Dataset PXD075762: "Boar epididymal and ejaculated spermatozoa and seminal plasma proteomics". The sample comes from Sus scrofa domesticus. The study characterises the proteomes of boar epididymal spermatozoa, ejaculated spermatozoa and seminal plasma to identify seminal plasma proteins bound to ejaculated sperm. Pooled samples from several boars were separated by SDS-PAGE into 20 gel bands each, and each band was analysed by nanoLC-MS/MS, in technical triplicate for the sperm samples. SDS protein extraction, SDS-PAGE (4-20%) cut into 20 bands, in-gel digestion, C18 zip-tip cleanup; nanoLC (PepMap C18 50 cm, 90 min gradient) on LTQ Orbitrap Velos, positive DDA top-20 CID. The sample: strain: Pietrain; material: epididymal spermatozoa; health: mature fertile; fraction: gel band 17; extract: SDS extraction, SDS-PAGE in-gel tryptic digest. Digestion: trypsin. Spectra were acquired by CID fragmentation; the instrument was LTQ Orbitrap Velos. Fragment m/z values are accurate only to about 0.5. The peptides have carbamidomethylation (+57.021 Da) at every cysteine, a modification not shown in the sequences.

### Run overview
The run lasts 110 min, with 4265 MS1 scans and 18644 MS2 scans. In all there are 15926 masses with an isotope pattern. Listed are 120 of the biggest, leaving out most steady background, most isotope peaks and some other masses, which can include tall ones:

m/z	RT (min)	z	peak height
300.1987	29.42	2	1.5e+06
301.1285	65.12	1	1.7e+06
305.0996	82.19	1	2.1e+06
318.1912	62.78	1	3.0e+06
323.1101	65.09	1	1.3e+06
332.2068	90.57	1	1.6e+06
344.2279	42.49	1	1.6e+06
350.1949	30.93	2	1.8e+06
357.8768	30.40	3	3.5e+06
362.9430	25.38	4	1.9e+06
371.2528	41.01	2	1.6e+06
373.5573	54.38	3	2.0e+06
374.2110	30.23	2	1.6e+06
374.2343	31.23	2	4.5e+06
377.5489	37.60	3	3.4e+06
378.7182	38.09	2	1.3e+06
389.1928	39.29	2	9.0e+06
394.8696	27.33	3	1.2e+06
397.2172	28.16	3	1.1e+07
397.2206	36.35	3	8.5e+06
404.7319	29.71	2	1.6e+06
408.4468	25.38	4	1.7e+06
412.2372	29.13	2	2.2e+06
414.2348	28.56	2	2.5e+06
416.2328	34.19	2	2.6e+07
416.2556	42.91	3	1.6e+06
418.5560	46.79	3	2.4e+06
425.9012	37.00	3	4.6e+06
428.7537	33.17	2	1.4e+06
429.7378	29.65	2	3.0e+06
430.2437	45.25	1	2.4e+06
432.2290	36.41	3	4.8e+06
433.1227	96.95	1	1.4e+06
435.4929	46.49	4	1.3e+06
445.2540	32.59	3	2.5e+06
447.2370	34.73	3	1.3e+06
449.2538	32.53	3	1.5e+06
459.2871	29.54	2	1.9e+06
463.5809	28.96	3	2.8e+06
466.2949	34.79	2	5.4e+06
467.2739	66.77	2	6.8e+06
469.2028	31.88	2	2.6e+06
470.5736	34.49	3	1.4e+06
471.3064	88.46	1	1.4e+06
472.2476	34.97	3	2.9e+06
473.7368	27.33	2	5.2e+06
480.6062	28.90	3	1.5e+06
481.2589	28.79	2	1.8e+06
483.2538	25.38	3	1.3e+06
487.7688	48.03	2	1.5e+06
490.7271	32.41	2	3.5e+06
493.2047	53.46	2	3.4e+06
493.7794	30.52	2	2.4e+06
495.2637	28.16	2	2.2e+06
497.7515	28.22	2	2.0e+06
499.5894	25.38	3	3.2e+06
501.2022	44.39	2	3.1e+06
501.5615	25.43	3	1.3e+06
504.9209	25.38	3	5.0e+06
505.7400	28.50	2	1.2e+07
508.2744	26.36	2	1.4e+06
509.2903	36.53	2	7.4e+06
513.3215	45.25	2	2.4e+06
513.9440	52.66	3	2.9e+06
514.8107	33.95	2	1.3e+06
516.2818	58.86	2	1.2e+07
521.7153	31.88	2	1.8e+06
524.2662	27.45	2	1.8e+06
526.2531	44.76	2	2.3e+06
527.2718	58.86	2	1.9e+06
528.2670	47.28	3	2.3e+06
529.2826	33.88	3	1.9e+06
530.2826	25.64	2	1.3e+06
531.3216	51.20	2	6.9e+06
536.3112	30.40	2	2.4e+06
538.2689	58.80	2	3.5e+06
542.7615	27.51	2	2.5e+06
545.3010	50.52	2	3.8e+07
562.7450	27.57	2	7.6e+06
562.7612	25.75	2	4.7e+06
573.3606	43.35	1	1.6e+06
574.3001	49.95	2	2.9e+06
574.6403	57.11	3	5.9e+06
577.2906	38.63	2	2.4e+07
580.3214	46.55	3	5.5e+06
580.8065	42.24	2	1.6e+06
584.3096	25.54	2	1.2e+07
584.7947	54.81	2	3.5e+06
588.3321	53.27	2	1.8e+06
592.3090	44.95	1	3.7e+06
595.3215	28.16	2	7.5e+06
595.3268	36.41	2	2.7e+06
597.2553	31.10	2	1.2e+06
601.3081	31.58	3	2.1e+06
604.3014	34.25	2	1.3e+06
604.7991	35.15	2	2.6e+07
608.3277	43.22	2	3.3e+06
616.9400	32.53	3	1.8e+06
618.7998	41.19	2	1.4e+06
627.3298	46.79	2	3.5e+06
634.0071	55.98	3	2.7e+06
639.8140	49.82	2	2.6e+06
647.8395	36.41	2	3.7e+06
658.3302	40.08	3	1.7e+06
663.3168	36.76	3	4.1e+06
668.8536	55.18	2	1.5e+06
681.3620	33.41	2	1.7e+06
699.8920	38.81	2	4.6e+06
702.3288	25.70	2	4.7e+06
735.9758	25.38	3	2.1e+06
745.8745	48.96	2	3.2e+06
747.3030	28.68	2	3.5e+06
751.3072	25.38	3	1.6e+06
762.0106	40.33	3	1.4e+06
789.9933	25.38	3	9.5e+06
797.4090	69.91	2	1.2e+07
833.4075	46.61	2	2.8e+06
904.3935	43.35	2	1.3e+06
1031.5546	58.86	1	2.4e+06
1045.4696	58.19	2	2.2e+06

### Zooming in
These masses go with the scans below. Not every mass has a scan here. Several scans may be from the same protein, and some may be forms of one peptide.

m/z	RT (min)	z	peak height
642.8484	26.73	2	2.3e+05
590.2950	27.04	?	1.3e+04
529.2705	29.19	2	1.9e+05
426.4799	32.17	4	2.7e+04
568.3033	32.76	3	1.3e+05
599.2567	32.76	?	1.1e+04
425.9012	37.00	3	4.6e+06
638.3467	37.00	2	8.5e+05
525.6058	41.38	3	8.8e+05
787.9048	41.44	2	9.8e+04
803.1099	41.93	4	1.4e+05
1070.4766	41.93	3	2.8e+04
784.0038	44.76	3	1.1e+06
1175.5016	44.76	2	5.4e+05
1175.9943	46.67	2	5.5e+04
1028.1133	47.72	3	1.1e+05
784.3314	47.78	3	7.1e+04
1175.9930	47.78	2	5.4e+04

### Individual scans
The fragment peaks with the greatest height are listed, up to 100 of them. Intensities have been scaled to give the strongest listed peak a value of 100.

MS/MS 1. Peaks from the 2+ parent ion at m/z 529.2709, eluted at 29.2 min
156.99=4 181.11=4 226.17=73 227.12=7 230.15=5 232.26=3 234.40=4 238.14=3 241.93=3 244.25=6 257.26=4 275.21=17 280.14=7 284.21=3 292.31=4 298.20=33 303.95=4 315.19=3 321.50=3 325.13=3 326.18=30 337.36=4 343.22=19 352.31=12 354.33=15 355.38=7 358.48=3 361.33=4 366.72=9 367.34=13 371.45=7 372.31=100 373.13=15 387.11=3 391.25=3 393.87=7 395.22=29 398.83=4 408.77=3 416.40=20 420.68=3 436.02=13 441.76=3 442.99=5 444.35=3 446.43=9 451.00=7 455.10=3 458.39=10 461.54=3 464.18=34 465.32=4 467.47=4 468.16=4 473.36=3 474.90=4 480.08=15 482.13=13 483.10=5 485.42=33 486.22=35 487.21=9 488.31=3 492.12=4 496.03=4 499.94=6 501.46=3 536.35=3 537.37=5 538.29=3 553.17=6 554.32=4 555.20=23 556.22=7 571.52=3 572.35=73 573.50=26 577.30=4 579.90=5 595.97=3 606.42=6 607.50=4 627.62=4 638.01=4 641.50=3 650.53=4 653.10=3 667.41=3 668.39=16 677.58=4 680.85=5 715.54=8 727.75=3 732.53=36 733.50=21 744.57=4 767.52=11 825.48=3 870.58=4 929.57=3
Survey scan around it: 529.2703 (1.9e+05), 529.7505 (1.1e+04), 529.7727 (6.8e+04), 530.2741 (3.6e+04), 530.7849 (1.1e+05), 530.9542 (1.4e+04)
Assigned peaks: 275.21 y2 +KK; 372.31 y3 +P; 485.42 y4 +L; 572.35 y5 +S; 732.53 y6 +C; 366.72 y6++; 416.40 y7++ +V; 326.18 b3 +[Gln->pyro-Glu]-QDV; 486.22 b4 +C; 257.26 y2-H2O; 354.33 y3-H2O; 468.16 b4-H2O; 555.20 b5-H2O; 668.39 b6-H2O; 298.20 a3; 373.13 y3 isotope; 487.21 b4 isotope; 573.50 y5 isotope; 733.50 y6 isotope
Putative peptide: [Gln->pyro-Glu]-QDVCSLPKK, probability 0.99

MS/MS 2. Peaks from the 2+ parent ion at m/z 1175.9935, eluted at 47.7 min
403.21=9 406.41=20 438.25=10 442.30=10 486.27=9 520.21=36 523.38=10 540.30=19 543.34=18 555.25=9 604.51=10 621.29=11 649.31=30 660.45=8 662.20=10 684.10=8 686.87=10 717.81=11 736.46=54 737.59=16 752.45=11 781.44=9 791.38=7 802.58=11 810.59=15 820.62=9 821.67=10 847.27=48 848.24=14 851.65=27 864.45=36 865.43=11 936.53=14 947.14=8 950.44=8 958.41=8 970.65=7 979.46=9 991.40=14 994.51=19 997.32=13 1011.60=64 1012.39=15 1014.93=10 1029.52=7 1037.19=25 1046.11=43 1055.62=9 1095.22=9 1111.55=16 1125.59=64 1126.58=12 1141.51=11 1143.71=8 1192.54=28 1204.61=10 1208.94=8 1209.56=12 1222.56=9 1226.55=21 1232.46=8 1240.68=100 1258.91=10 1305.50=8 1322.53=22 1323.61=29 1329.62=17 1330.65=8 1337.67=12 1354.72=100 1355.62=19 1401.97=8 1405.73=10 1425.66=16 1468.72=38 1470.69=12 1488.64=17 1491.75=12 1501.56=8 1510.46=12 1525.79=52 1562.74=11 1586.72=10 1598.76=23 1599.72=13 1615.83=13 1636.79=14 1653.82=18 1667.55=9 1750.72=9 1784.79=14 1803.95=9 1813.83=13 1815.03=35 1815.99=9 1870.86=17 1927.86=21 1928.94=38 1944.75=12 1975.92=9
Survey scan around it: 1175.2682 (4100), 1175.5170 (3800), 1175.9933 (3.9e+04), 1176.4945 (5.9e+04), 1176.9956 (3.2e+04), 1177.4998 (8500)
Assigned peaks: 520.21 y4; 649.31 y5 +E; 736.46 y6 +S; 864.45 y7 +Q; 1011.60 y8 +F; 1125.59 y9 +N; 1240.68 y10 +N[Deamidated]; 1354.72 y11 +N; 1468.72 y12 +N; 1525.79 y13 +G; 1653.82 y14 +Q; 1813.83 y15 +C; 1870.86 y16 +G; 1927.86 y17 +G; 1046.11 y18++ +Y; 1111.55 b10; 1226.55 b11 +N[Deamidated]; 1615.83 b14 +NFQ; 994.51 y8-NH3; 1337.67 y11-NH3; 1636.79 y14-NH3; 979.46 b9-H2O; 1209.56 b11-NH3; 1322.53 b12-H2O; 1323.61 b12-NH3; 1470.69 b13-NH3; 1598.76 b14-NH3; 406.41 y3 or b3-H2O; 737.59 y6 isotope; 1126.58 y9 isotope; 1355.62 y11 isotope; 1599.72 b14-NH3 isotope
Putative peptide: FIYGGCQGNNN[Deamidated]NFQSENVCK, probability 0.95

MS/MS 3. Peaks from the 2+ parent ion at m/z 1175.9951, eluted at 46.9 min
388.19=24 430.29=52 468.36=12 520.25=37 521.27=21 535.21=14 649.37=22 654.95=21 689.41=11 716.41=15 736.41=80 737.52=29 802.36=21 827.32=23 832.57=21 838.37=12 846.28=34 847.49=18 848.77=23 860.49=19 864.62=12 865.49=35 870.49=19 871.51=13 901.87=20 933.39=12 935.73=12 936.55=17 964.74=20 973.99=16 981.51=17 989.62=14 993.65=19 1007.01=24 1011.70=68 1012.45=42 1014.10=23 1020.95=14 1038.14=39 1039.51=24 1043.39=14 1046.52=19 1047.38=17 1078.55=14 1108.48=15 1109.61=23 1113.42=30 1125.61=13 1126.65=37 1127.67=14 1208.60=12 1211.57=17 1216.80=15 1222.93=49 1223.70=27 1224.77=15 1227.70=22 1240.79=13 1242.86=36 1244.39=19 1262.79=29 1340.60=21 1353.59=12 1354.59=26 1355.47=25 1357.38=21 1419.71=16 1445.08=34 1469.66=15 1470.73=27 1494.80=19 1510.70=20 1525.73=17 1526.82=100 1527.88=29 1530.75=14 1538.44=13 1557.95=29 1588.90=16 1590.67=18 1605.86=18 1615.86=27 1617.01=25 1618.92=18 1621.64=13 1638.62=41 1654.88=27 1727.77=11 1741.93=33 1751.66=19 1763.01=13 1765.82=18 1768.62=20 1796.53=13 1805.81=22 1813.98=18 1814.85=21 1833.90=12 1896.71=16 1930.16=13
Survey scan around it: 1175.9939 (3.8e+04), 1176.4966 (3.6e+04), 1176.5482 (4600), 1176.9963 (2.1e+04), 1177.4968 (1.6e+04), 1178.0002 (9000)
Same precursor as scan 2. A modification may sit on another residue here, which would move the fragments between the two sites. Recurring here: scan 2's y4, y5, y6, y7, y8, y10, y11 and y13.
Assigned peaks: 520.25 y4; 649.37 y5 +E; 736.41 y6 +S; 864.62 y7 +Q; 1011.70 y8 +F; 1126.65 y9 +N[Deamidated]; 1240.79 y10 +N; 1354.59 y11 +N; 1525.73 y13 +GN; 964.74 y17++; 1340.60 b12; 1615.86 b14 +FQ; 1108.48 y9-H2O; 1109.61 y9-NH3; 865.49 b8-H2O; 1208.60 b11-NH3; 1469.66 b13-H2O; 1470.73 b13-NH3; 1813.98 y15 or b16-H2O; 737.52 y6 isotope; 1127.67 y9 isotope; 1355.47 y11 isotope; 1617.01 b14 isotope
Putative peptide: FIYGGCQGNNNN[Deamidated]FQSENVCK, probability 0.65; alternatively FIYGGCQGNNN[Deamidated]NFQSENVCK, probability 0.15; alternatively FIYGGCQGN[Deamidated]NNNFQSENVCK, probability 0.10
The site of the modification is ambiguous.

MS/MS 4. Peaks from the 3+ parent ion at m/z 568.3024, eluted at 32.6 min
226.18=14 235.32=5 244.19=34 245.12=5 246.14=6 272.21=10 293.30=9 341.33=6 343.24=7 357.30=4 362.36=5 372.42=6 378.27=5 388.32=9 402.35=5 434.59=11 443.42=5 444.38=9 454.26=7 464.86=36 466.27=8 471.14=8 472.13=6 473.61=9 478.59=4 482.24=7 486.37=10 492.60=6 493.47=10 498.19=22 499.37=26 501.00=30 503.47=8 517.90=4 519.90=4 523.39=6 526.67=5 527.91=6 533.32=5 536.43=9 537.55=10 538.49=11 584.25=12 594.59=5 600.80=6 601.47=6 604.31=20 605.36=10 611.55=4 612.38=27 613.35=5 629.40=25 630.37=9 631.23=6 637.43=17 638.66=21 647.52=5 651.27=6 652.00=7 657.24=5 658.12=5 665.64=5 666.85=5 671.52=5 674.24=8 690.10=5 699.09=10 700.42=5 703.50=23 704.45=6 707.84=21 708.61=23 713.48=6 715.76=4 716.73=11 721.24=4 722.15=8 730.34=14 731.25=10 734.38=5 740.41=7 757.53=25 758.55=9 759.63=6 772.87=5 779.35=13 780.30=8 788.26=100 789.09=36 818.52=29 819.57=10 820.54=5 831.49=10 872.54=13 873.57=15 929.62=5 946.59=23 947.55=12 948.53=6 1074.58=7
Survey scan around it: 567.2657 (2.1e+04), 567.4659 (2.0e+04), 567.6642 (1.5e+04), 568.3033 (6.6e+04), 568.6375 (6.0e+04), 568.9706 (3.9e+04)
Assigned peaks: 244.19 y2 +PK; 357.30 y3 +L; 444.38 y4 +S; 604.31 y5 +C; 703.50 y6 +V; 818.52 y7 +D; 946.59 y8 +Q; 1074.58 y9 +K; 594.59 y10++ +I; 707.84 y12++ +LN; 788.26 y13++ +C; 402.35 b3 +KCL; 629.40 b5 +NI; 757.53 b6 +K; 443.42 b7++ +Q; 501.00 b8++ +D; 730.34 b12++; 464.86 y8-H2O++; 699.09 y12-H2O++; 272.21 b2-NH3; 612.38 b5-NH3; 605.36 y5 isotope; 613.35 b5-NH3 isotope; 704.45 y6 isotope; 758.55 b6 isotope; 819.57 y7 isotope; 947.55 y8 isotope
Putative peptide: KCLNIKQDVCSLPK, probability 0.99

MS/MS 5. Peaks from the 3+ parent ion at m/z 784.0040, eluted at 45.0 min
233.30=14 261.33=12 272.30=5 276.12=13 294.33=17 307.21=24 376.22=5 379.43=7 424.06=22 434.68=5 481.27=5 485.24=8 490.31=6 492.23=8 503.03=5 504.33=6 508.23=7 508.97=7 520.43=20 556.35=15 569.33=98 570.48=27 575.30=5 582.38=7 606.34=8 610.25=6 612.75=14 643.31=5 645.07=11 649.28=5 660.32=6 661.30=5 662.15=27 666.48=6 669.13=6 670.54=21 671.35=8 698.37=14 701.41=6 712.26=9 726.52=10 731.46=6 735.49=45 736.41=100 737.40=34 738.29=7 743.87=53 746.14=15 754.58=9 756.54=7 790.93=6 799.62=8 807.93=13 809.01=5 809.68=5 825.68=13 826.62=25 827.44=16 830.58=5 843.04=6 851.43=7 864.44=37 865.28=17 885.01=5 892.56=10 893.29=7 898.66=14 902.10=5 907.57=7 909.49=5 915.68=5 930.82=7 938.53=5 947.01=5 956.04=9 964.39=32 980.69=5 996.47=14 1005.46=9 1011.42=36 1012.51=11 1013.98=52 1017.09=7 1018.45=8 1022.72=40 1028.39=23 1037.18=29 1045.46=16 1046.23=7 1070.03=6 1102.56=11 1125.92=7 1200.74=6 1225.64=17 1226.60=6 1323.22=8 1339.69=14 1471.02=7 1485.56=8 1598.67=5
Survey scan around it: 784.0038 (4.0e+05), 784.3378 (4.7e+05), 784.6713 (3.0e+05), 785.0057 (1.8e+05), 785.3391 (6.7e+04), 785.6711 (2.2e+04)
Against scan 2, the neutral mass is about 0.98 Da lighter. Recurring here: scan 2's y4, y5, y6, y7 and y8.
Assigned peaks: 307.21 y2 +CK; 520.43 y4 +NV; 649.28 y5 +E; 736.41 y6 +S; 864.44 y7 +Q; 1011.42 y8 +F; 964.39 y17++; 1045.46 y18++ +Y; 261.33 b2 +FI; 481.27 b4 +YG; 698.37 b6 +GC; 556.35 b10++; 1225.64 b11 +N; 1339.69 b12 +N; 670.54 b12++; 743.87 b13++ +F; 807.93 b14++ +Q; 851.43 b15++ +S; 1022.72 b18++ +ENV; 233.30 a2; 826.62 b7 or y14++; 737.40 y6 isotope; 865.28 y7 isotope; 1012.51 y8 isotope; 1226.60 b11 isotope
Putative peptide: FIYGGCQGNNNNFQSENVCK, probability 0.99

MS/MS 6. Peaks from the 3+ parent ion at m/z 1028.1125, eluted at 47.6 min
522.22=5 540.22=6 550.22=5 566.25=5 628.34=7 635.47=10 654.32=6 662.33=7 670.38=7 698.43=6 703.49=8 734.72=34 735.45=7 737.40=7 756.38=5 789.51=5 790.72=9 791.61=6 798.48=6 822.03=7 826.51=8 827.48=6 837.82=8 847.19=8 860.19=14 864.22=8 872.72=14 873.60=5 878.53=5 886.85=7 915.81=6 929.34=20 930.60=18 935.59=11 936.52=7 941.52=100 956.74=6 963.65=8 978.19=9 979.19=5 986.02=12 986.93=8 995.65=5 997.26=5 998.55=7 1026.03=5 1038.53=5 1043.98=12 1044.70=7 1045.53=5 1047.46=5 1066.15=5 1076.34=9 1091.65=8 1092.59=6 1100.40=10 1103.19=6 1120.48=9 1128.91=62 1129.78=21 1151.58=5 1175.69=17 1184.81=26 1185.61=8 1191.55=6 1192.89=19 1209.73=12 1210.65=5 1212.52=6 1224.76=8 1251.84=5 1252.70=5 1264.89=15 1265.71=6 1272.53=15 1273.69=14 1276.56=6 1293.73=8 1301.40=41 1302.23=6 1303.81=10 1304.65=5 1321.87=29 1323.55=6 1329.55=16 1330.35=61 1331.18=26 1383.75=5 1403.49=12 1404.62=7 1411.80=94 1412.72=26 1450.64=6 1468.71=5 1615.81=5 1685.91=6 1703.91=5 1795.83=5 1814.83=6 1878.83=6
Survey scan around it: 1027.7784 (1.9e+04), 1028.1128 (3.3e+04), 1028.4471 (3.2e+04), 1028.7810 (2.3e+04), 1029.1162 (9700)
Against scan 5, this peptide measures about 732.33 Da heavier. Shared peaks include scan 5's b6. Shifted by that mass, divided by the ion's charge: scan 5's y17++ to 1330.35 (y23++ here), y18++ to 1411.80 (y24++ here).
Assigned peaks: 522.22 y4; 635.47 y5 +I; 878.53 y7 +KD; 1038.53 y8 +C; 872.72 y14++; 929.34 y15++ +N; 1100.40 y18++ +NNN; 1128.91 y19++ +G; 1192.89 y20++ +Q; 1301.40 y22++ +GC; 1330.35 y23++ +G; 1411.80 y24++ +Y; 941.52 y24+++; 698.43 b6; 826.51 b7 +Q; 1450.64 y12-H2O; 734.72 b13-H2O++ or y12++
Putative peptide: FIYGGCQGNNNNFQSEN[Deamidated]VCKDICSQK, probability 0.60; alternatively FIYGGCQGNN[Deamidated]NNFQSENVCKDICSQK, probability 0.10; alternatively FIYGGCQGNNNNFQSENVCKDICSQK as its M+1 isotope, probability 0.05; alternatively FIYGGCQGN[Deamidated]NNNFQSENVCKDICSQK, probability 0.05

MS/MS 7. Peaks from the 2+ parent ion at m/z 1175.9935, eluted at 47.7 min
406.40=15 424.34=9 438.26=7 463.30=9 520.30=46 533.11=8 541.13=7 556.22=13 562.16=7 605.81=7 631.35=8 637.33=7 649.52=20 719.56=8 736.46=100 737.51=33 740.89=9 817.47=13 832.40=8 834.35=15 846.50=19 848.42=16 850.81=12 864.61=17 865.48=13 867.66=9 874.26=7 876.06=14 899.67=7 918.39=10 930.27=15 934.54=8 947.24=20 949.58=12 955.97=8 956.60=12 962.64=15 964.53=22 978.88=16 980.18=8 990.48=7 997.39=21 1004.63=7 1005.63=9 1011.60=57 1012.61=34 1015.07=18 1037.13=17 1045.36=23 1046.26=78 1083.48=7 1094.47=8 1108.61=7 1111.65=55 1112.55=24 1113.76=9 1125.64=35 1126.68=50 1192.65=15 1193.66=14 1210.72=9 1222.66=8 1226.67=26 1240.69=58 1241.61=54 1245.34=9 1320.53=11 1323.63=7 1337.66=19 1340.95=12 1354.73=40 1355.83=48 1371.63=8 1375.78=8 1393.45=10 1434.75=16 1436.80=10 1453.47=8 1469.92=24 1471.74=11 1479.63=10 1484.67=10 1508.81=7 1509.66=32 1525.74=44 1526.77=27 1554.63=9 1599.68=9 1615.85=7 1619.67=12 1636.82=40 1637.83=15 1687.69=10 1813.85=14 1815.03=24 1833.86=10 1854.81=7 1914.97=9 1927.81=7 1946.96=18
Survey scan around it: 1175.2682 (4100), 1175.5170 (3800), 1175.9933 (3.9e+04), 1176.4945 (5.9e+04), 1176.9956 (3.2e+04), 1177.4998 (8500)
Same precursor as scan 2 and at about the same time. Recurring here: scan 2's y7, y8, y9, y10, y11, y13, y15 and y18++.
Assigned peaks: 520.30 y4; 649.52 y5 +E; 736.46 y6 +S; 864.61 y7 +Q; 1011.60 y8 +F; 1125.64 y9 +N; 1240.69 y10 +N[Deamidated]; 1354.73 y11 +N; 1525.74 y13 +GN; 1813.85 y15 +CQ; 964.53 y17++ +GG; 1046.26 y18++ +Y; 424.34 b3 +FIY; 1111.65 b10; 1226.67 b11 +N[Deamidated]; 1615.85 b14 +NFQ; 631.35 y5-H2O; 846.50 y7-H2O; 1108.61 y9-NH3; 1222.66 y10-H2O; 1337.66 y11-NH3; 1508.81 y13-NH3; 1636.82 y14-NH3; 463.30 b4-H2O; 1323.63 b12-NH3; 406.40 y3 or b3-H2O; 737.51 y6 isotope; 1012.61 y8 isotope; 1112.55 b10 isotope; 1241.61 y10 isotope; 1526.77 y13 isotope; 1637.83 y14-NH3 isotope
Putative peptide: FIYGGCQGNNN[Deamidated]NFQSENVCK, probability 0.55; alternatively FIYGGCQGNNNN[Deamidated]FQSENVCK, probability 0.35; alternatively FIYGGCQGNN[Deamidated]NNFQSENVCK, probability 0.10
The site of the modification is ambiguous.

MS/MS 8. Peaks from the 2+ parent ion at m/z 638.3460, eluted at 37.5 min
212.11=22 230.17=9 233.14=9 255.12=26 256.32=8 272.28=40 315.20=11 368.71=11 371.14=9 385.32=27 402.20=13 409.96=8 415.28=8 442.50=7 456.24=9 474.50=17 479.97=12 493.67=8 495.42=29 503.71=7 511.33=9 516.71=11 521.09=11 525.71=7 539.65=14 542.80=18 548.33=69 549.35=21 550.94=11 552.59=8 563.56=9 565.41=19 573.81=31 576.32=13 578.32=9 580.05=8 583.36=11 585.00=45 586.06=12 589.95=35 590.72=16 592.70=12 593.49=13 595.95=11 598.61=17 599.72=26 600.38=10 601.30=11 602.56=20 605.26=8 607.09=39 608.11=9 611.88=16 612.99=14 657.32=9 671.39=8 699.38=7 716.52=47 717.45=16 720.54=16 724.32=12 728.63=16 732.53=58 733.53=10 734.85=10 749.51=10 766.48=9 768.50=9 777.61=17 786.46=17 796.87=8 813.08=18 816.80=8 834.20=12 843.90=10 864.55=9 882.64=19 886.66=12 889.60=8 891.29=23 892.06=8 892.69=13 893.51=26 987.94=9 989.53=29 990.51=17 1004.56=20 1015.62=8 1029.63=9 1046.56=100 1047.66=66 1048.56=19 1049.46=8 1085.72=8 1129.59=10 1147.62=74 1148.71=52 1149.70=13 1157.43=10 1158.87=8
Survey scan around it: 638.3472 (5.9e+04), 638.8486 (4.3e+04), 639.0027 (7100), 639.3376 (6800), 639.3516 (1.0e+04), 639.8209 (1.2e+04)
Assigned peaks: 272.28 y2 +PR; 385.32 y3 +L; 548.33 y4 +Y; 732.53 y6 +LA; 989.53 y8 +PC; 495.42 y8++; 1046.56 y9 +G; 1147.62 y10 +T; 230.17 b2 +KT; 657.32 b6; 1004.56 b9 +AYL; 255.12 y2-NH3; 1129.59 y10-H2O; 212.11 b2-H2O; 549.35 y4 isotope; 733.53 y6 isotope; 990.51 y8 isotope; 1047.66 y9 isotope; 1148.71 y10 isotope
Putative peptide: KTGPCLAYLPR, probability 0.99

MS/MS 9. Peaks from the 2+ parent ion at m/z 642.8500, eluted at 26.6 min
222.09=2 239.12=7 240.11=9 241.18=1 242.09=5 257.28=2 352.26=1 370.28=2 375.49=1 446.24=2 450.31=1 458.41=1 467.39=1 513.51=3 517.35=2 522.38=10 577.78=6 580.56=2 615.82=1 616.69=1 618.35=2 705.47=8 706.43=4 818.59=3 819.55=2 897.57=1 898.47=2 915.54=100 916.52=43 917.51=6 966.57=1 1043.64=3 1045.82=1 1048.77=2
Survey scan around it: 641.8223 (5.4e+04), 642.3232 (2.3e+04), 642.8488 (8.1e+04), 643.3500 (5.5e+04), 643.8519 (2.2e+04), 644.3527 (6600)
Assigned peaks: 446.24 y4; 517.35 y5 +A; 618.35 y6 +T; 705.47 y7 +S; 818.59 y8 +I; 915.54 y9 +P; 1043.64 y10 +K; 522.38 y10++; 242.09 b2 +[Acetyl]-AQ; 370.28 b3 +K; 897.57 y9-H2O; 513.51 y10-H2O++; 352.26 b3-H2O; 450.31 b4-NH3; 706.43 y7 isotope; 916.52 y9 isotope
Putative peptide: [Acetyl]-AQKPISTAAAER, probability 0.99

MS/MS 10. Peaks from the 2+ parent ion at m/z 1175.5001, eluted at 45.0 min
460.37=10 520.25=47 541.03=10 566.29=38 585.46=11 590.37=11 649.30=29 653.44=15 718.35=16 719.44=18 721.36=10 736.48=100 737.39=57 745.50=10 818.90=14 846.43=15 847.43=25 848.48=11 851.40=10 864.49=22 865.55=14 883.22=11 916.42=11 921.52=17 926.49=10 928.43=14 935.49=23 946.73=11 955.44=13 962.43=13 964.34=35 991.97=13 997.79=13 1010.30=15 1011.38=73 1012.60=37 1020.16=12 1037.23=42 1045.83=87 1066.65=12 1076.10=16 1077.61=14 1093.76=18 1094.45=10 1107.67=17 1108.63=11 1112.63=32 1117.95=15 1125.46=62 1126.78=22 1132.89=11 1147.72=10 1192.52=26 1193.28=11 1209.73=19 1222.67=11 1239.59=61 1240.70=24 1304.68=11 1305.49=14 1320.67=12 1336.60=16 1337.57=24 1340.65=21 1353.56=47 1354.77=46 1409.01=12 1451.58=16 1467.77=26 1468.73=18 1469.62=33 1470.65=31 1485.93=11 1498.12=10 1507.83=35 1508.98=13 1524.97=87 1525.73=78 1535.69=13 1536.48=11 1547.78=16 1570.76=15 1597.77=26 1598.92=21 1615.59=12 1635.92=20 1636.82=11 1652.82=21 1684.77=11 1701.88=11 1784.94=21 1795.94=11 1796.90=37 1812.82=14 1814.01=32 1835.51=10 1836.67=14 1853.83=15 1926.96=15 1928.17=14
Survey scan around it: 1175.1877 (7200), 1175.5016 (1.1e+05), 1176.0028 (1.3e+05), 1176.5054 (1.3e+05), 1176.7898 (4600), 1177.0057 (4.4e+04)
Same neutral mass as scan 5, at another charge and at about the same time. Shared peaks include scan 5's y4, y5, y6, y7, y8, y17++ and y18++.
Assigned peaks: 520.25 y4; 649.30 y5 +E; 736.48 y6 +S; 864.49 y7 +Q; 1011.38 y8 +F; 1125.46 y9 +N; 1239.59 y10 +N; 1353.56 y11 +N; 1467.77 y12 +N; 1652.82 y14 +QG; 935.49 y16++ +GC; 964.34 y17++ +G; 1045.83 y18++ +Y; 718.35 y6-H2O; 1336.60 y11-NH3; 1094.45 b10-NH3; 1469.62 b13-NH3; 1684.77 b15-NH3; 1812.82 y15 or b16-H2O; 737.39 y6 isotope; 865.55 y7 isotope; 1240.70 y10 isotope; 1468.73 y12 isotope; 1470.65 b13-NH3 isotope
Putative peptide: FIYGGCQGNNNNFQSENVCK, probability 0.99

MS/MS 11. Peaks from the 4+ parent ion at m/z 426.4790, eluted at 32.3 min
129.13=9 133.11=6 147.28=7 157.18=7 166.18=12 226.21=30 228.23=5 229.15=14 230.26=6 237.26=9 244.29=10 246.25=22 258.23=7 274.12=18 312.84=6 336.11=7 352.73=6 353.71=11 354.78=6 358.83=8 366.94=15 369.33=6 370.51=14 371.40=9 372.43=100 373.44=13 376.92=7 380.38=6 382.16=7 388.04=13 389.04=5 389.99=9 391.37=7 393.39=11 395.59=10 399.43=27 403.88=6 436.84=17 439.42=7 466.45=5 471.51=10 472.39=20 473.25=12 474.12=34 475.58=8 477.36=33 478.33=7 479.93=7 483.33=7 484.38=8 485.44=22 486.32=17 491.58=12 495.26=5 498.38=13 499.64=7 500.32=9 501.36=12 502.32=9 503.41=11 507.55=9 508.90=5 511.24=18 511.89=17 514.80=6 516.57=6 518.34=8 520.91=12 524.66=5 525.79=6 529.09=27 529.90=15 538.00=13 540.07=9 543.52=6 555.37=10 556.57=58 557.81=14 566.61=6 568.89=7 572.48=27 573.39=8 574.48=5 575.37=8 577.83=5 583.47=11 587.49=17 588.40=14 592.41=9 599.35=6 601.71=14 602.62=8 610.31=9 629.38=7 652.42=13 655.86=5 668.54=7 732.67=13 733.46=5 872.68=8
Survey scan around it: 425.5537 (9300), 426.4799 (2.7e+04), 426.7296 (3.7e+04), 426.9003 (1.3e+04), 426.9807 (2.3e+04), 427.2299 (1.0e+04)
Against scan 1, the neutral mass is about 645.36 Da heavier. Recurring here: that scan's y3, y4, y5, y6 and y6++.
Assigned peaks: 147.28 y1 +K; 372.43 y3 +PK; 485.44 y4 +L; 572.48 y5 +S; 732.67 y6 +C; 366.94 y6++; 474.12 y8++ +DV; 538.00 y9++ +Q; 274.12 b2 +CL; 501.36 b4 +NI; 629.38 b5 +K; 436.84 b7++ +QD; 483.33 b4-H2O; 133.11 a1; 246.25 a2; 477.36 y12+++ or b8-H2O++; 373.44 y3 isotope; 573.39 y5 isotope
Putative peptide: CLNIKQDVCSLPKK, probability 0.99

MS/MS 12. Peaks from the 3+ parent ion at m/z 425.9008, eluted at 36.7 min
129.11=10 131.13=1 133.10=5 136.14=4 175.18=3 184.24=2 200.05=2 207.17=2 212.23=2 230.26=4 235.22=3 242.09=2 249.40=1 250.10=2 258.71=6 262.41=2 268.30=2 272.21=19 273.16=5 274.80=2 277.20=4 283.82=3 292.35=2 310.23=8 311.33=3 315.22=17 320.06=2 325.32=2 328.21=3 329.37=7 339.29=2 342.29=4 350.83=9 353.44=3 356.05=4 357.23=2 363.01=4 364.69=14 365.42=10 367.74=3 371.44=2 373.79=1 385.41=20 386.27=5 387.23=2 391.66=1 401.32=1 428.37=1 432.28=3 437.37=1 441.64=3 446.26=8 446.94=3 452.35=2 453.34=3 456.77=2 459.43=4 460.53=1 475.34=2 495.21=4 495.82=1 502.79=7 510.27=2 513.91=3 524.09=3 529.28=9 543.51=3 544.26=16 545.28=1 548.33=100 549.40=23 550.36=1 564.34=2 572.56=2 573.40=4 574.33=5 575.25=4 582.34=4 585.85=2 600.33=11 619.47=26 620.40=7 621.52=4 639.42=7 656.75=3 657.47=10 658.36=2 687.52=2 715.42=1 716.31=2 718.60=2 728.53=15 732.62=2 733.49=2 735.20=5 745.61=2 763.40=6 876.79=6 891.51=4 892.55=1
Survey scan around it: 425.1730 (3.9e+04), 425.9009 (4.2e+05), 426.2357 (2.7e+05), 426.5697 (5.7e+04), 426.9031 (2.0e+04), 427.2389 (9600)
Same neutral mass as scan 8, in a different charge state. Shared peaks include scan 8's b2, b6, y2, y3 and y4.
Assigned peaks: 175.18 y1 +R; 272.21 y2 +P; 385.41 y3 +L; 548.33 y4 +Y; 619.47 y5 +A; 310.23 y5++; 230.26 b2 +KT; 544.26 b5 +GPC; 657.47 b6 +L; 329.37 b6++; 728.53 b7 +A; 364.69 b7++; 891.51 b8 +Y; 212.23 b2-H2O; 639.42 b6-H2O; 136.14 imm Y; 386.27 y3 isotope; 545.28 b5 isotope; 549.40 y4 isotope; 620.40 y5 isotope; 658.36 b6 isotope
Putative peptide: KTGPCLAYLPR, probability 0.99

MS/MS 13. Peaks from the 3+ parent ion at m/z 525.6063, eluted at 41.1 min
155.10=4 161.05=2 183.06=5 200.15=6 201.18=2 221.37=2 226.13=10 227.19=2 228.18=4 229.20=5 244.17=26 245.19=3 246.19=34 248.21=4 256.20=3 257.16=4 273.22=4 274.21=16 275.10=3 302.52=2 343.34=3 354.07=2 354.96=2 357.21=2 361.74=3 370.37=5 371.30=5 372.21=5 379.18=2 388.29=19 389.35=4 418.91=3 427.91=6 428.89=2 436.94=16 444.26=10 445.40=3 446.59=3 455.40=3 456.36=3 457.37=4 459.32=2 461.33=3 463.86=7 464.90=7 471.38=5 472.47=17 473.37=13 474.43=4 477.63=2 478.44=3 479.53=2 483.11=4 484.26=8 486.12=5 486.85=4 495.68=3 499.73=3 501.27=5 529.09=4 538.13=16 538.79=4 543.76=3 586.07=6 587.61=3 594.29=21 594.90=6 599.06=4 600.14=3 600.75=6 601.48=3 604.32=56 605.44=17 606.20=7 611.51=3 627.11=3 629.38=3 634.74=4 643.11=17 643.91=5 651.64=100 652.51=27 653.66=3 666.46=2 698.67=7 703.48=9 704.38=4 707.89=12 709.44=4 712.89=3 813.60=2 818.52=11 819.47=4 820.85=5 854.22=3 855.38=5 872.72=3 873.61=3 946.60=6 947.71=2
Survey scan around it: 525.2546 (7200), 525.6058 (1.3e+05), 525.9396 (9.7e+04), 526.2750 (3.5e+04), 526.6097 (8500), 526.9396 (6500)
Against scan 4, this peptide measures about 128.09 Da lighter. Recurring here: scan 4's y2, y4, y5, y6, y7, y8, y10++ and y12++. Shifted by that mass, divided by the ion's charge: scan 4's b3 to 274.21 (b2 here), b5 to 501.27 (b4 here), b6 to 629.38 (b5 here), b8++ to 436.94 (b7++ here).
Assigned peaks: 244.17 y2 +PK; 444.26 y4 +SL; 604.32 y5 +C; 703.48 y6 +V; 818.52 y7 +D; 946.60 y8 +Q; 538.13 y9++ +K; 594.29 y10++ +I; 651.64 y11++ +N; 707.89 y12++ +L; 472.47 y12+++; 274.21 b2 +CL; 388.29 b3 +N; 501.27 b4 +I; 629.38 b5 +K; 436.94 b7++ +QD; 226.13 y2-H2O; 256.20 b2-H2O; 484.26 b4-NH3; 246.19 a2; 389.35 b3 isotope; 445.40 y4 isotope; 605.44 y5 isotope; 704.38 y6 isotope; 819.47 y7 isotope; 947.71 y8 isotope
Putative peptide: CLNIKQDVCSLPK, probability 0.99

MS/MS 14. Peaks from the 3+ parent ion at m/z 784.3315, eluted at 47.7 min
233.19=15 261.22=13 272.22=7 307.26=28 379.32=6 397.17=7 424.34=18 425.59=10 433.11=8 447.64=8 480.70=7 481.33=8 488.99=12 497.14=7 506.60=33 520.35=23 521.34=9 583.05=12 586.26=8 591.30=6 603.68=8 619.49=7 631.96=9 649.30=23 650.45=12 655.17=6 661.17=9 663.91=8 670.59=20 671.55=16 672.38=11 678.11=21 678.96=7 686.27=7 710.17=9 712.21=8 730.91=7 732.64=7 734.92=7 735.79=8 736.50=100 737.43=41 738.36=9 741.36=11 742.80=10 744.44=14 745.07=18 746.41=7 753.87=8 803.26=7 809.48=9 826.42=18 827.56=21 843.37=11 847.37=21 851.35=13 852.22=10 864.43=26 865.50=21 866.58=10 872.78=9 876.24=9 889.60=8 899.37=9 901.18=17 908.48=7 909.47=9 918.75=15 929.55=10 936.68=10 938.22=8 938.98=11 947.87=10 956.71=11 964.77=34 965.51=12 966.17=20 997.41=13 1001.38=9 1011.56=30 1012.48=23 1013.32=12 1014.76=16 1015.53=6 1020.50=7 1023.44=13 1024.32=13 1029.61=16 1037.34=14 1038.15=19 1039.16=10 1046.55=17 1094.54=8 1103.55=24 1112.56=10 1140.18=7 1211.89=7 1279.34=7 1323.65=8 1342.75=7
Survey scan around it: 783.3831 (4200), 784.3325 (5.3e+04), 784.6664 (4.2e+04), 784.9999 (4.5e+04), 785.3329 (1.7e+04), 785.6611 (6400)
The same neutral mass as scan 2, at another charge and at about the same time. A modification may sit on another residue here, which would move the fragments between the two sites. Shared peaks include scan 2's y4, y5, y6, y7 and y8.
Assigned peaks: 307.26 y2 +CK; 520.35 y4 +NV; 649.30 y5 +E; 736.50 y6 +S; 864.43 y7 +Q; 1011.56 y8 +F; 506.60 y8++; 678.11 y11++ +N[Deamidated]NN; 734.92 y12++ +N; 827.56 y14++ +QG; 964.77 y17++ +GGC; 261.22 b2 +FI; 424.34 b3 +Y; 481.33 b4 +G; 826.42 b7 +GCQ; 997.41 b9 +GN; 1112.56 b10 +N[Deamidated]; 744.44 b13++ +NNF; 233.19 a2; 521.34 y4 isotope; 650.45 y5 isotope; 737.43 y6 isotope; 1012.48 y8 isotope
Putative peptide: FIYGGCQGNN[Deamidated]NNFQSENVCK, probability 0.55; alternatively FIYGGCQGNNN[Deamidated]NFQSENVCK, probability 0.15; alternatively FIYGGCQGNNNN[Deamidated]FQSENVCK, probability 0.15; alternatively FIYGGCQGN[Deamidated]NNNFQSENVCK, probability 0.05
The site of the modification is ambiguous.

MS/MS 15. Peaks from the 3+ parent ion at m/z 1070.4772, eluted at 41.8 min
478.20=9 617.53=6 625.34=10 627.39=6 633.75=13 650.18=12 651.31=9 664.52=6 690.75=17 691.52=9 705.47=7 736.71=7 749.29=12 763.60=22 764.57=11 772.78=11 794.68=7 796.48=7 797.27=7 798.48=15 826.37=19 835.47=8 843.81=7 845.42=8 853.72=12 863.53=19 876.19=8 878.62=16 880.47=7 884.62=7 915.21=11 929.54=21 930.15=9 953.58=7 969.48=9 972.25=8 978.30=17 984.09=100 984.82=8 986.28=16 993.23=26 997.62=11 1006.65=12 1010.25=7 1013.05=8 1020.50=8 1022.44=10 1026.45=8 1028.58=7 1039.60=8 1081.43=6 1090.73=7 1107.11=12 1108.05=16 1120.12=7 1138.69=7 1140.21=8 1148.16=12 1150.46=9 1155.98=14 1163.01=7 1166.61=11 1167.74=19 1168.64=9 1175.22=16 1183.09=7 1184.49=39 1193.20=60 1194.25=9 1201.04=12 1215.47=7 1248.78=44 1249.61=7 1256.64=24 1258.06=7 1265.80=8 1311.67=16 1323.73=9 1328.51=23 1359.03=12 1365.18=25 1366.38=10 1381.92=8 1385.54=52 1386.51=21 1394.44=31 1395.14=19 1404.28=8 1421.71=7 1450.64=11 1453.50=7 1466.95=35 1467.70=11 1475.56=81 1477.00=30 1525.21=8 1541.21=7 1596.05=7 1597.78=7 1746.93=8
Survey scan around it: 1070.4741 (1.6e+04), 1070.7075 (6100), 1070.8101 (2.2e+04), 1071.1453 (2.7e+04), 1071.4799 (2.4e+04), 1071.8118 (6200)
Assigned peaks: 650.18 y5; 763.60 y6 +I; 878.62 y7 +D; 1006.65 y8 +K; 1265.80 y10 +VC; 798.48 y13++ +SEN; 993.23 y16++ +NFQ; 1107.11 y18++ +NN; 1256.64 y21++ +QGN; 1365.18 y23++ +GC; 929.54 y24+++ +G; 1475.56 y25++ +Y; 826.37 b7; 997.62 b9 +GN; 1022.44 b18++; 1404.28 b24++; 1395.14 b24-H2O++; 984.09 y25+++ or y16-H2O++; 1166.61 y9 or b20++; 764.57 y6 isotope
Putative peptide: FIYGGCQGNNNNFQSENVCKDICSQKK, probability 0.99

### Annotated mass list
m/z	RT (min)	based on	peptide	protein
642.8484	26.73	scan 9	[Acetyl]-AQKPISTAAAER	C17H20orf85
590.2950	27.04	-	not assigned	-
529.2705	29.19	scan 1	[Gln->pyro-Glu]-QDVCSLPKK	BPTI/Kunitz inhibitor domain-containing protein (A0A8D0XGH9)
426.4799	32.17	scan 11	CLNIKQDVCSLPKK	BPTI/Kunitz inhibitor domain-containing protein (A0A8D0XGH9)
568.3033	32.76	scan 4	KCLNIKQDVCSLPK	BPTI/Kunitz inhibitor domain-containing protein (A0A8D0XGH9)
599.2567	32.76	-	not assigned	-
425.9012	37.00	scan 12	KTGPCLAYLPR	BPTI/Kunitz inhibitor domain-containing protein (A0A8D0XGH9)
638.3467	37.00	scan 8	KTGPCLAYLPR	BPTI/Kunitz inhibitor domain-containing protein (A0A8D0XGH9)
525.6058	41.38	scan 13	CLNIKQDVCSLPK	BPTI/Kunitz inhibitor domain-containing protein (A0A8D0XGH9)
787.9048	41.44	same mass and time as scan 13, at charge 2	CLNIKQDVCSLPK	BPTI/Kunitz inhibitor domain-containing protein (A0A8D0XGH9)
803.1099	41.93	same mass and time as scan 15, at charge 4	FIYGGCQGNNNNFQSENVCKDICSQKK	BPTI/Kunitz inhibitor domain-containing protein (A0A8D0XGH9)
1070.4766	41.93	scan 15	FIYGGCQGNNNNFQSENVCKDICSQKK	BPTI/Kunitz inhibitor domain-containing protein (A0A8D0XGH9)
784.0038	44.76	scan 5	FIYGGCQGNNNNFQSENVCK	BPTI/Kunitz inhibitor domain-containing protein (A0A8D0XGH9)
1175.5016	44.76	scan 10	FIYGGCQGNNNNFQSENVCK	BPTI/Kunitz inhibitor domain-containing protein (A0A8D0XGH9)
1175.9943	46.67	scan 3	FIYGGCQGNNNN[Deamidated]FQSENVCK (site uncertain)	BPTI/Kunitz inhibitor domain-containing protein (A0A8D0XGH9)
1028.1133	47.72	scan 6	FIYGGCQGNNNNFQSEN[Deamidated]VCKDICSQK (uncertain)	BPTI/Kunitz inhibitor domain-containing protein (A0A8D0XGH9), if the peptide is right
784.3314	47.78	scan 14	FIYGGCQGNN[Deamidated]NNFQSENVCK (site uncertain)	BPTI/Kunitz inhibitor domain-containing protein (A0A8D0XGH9)
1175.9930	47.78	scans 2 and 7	FIYGGCQGNNN[Deamidated]NFQSENVCK	BPTI/Kunitz inhibitor domain-containing protein (A0A8D0XGH9)

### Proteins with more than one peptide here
- Scans 1, 2, 3, 4, 5, 7, 8, 10, 11, 12, 13, 14 and 15: 7 peptides of BPTI/Kunitz inhibitor domain-containing protein (A0A8D0XGH9). These scans cover residues 106-130 and 143-169 of its 175 residues. Scan 6 may belong here too.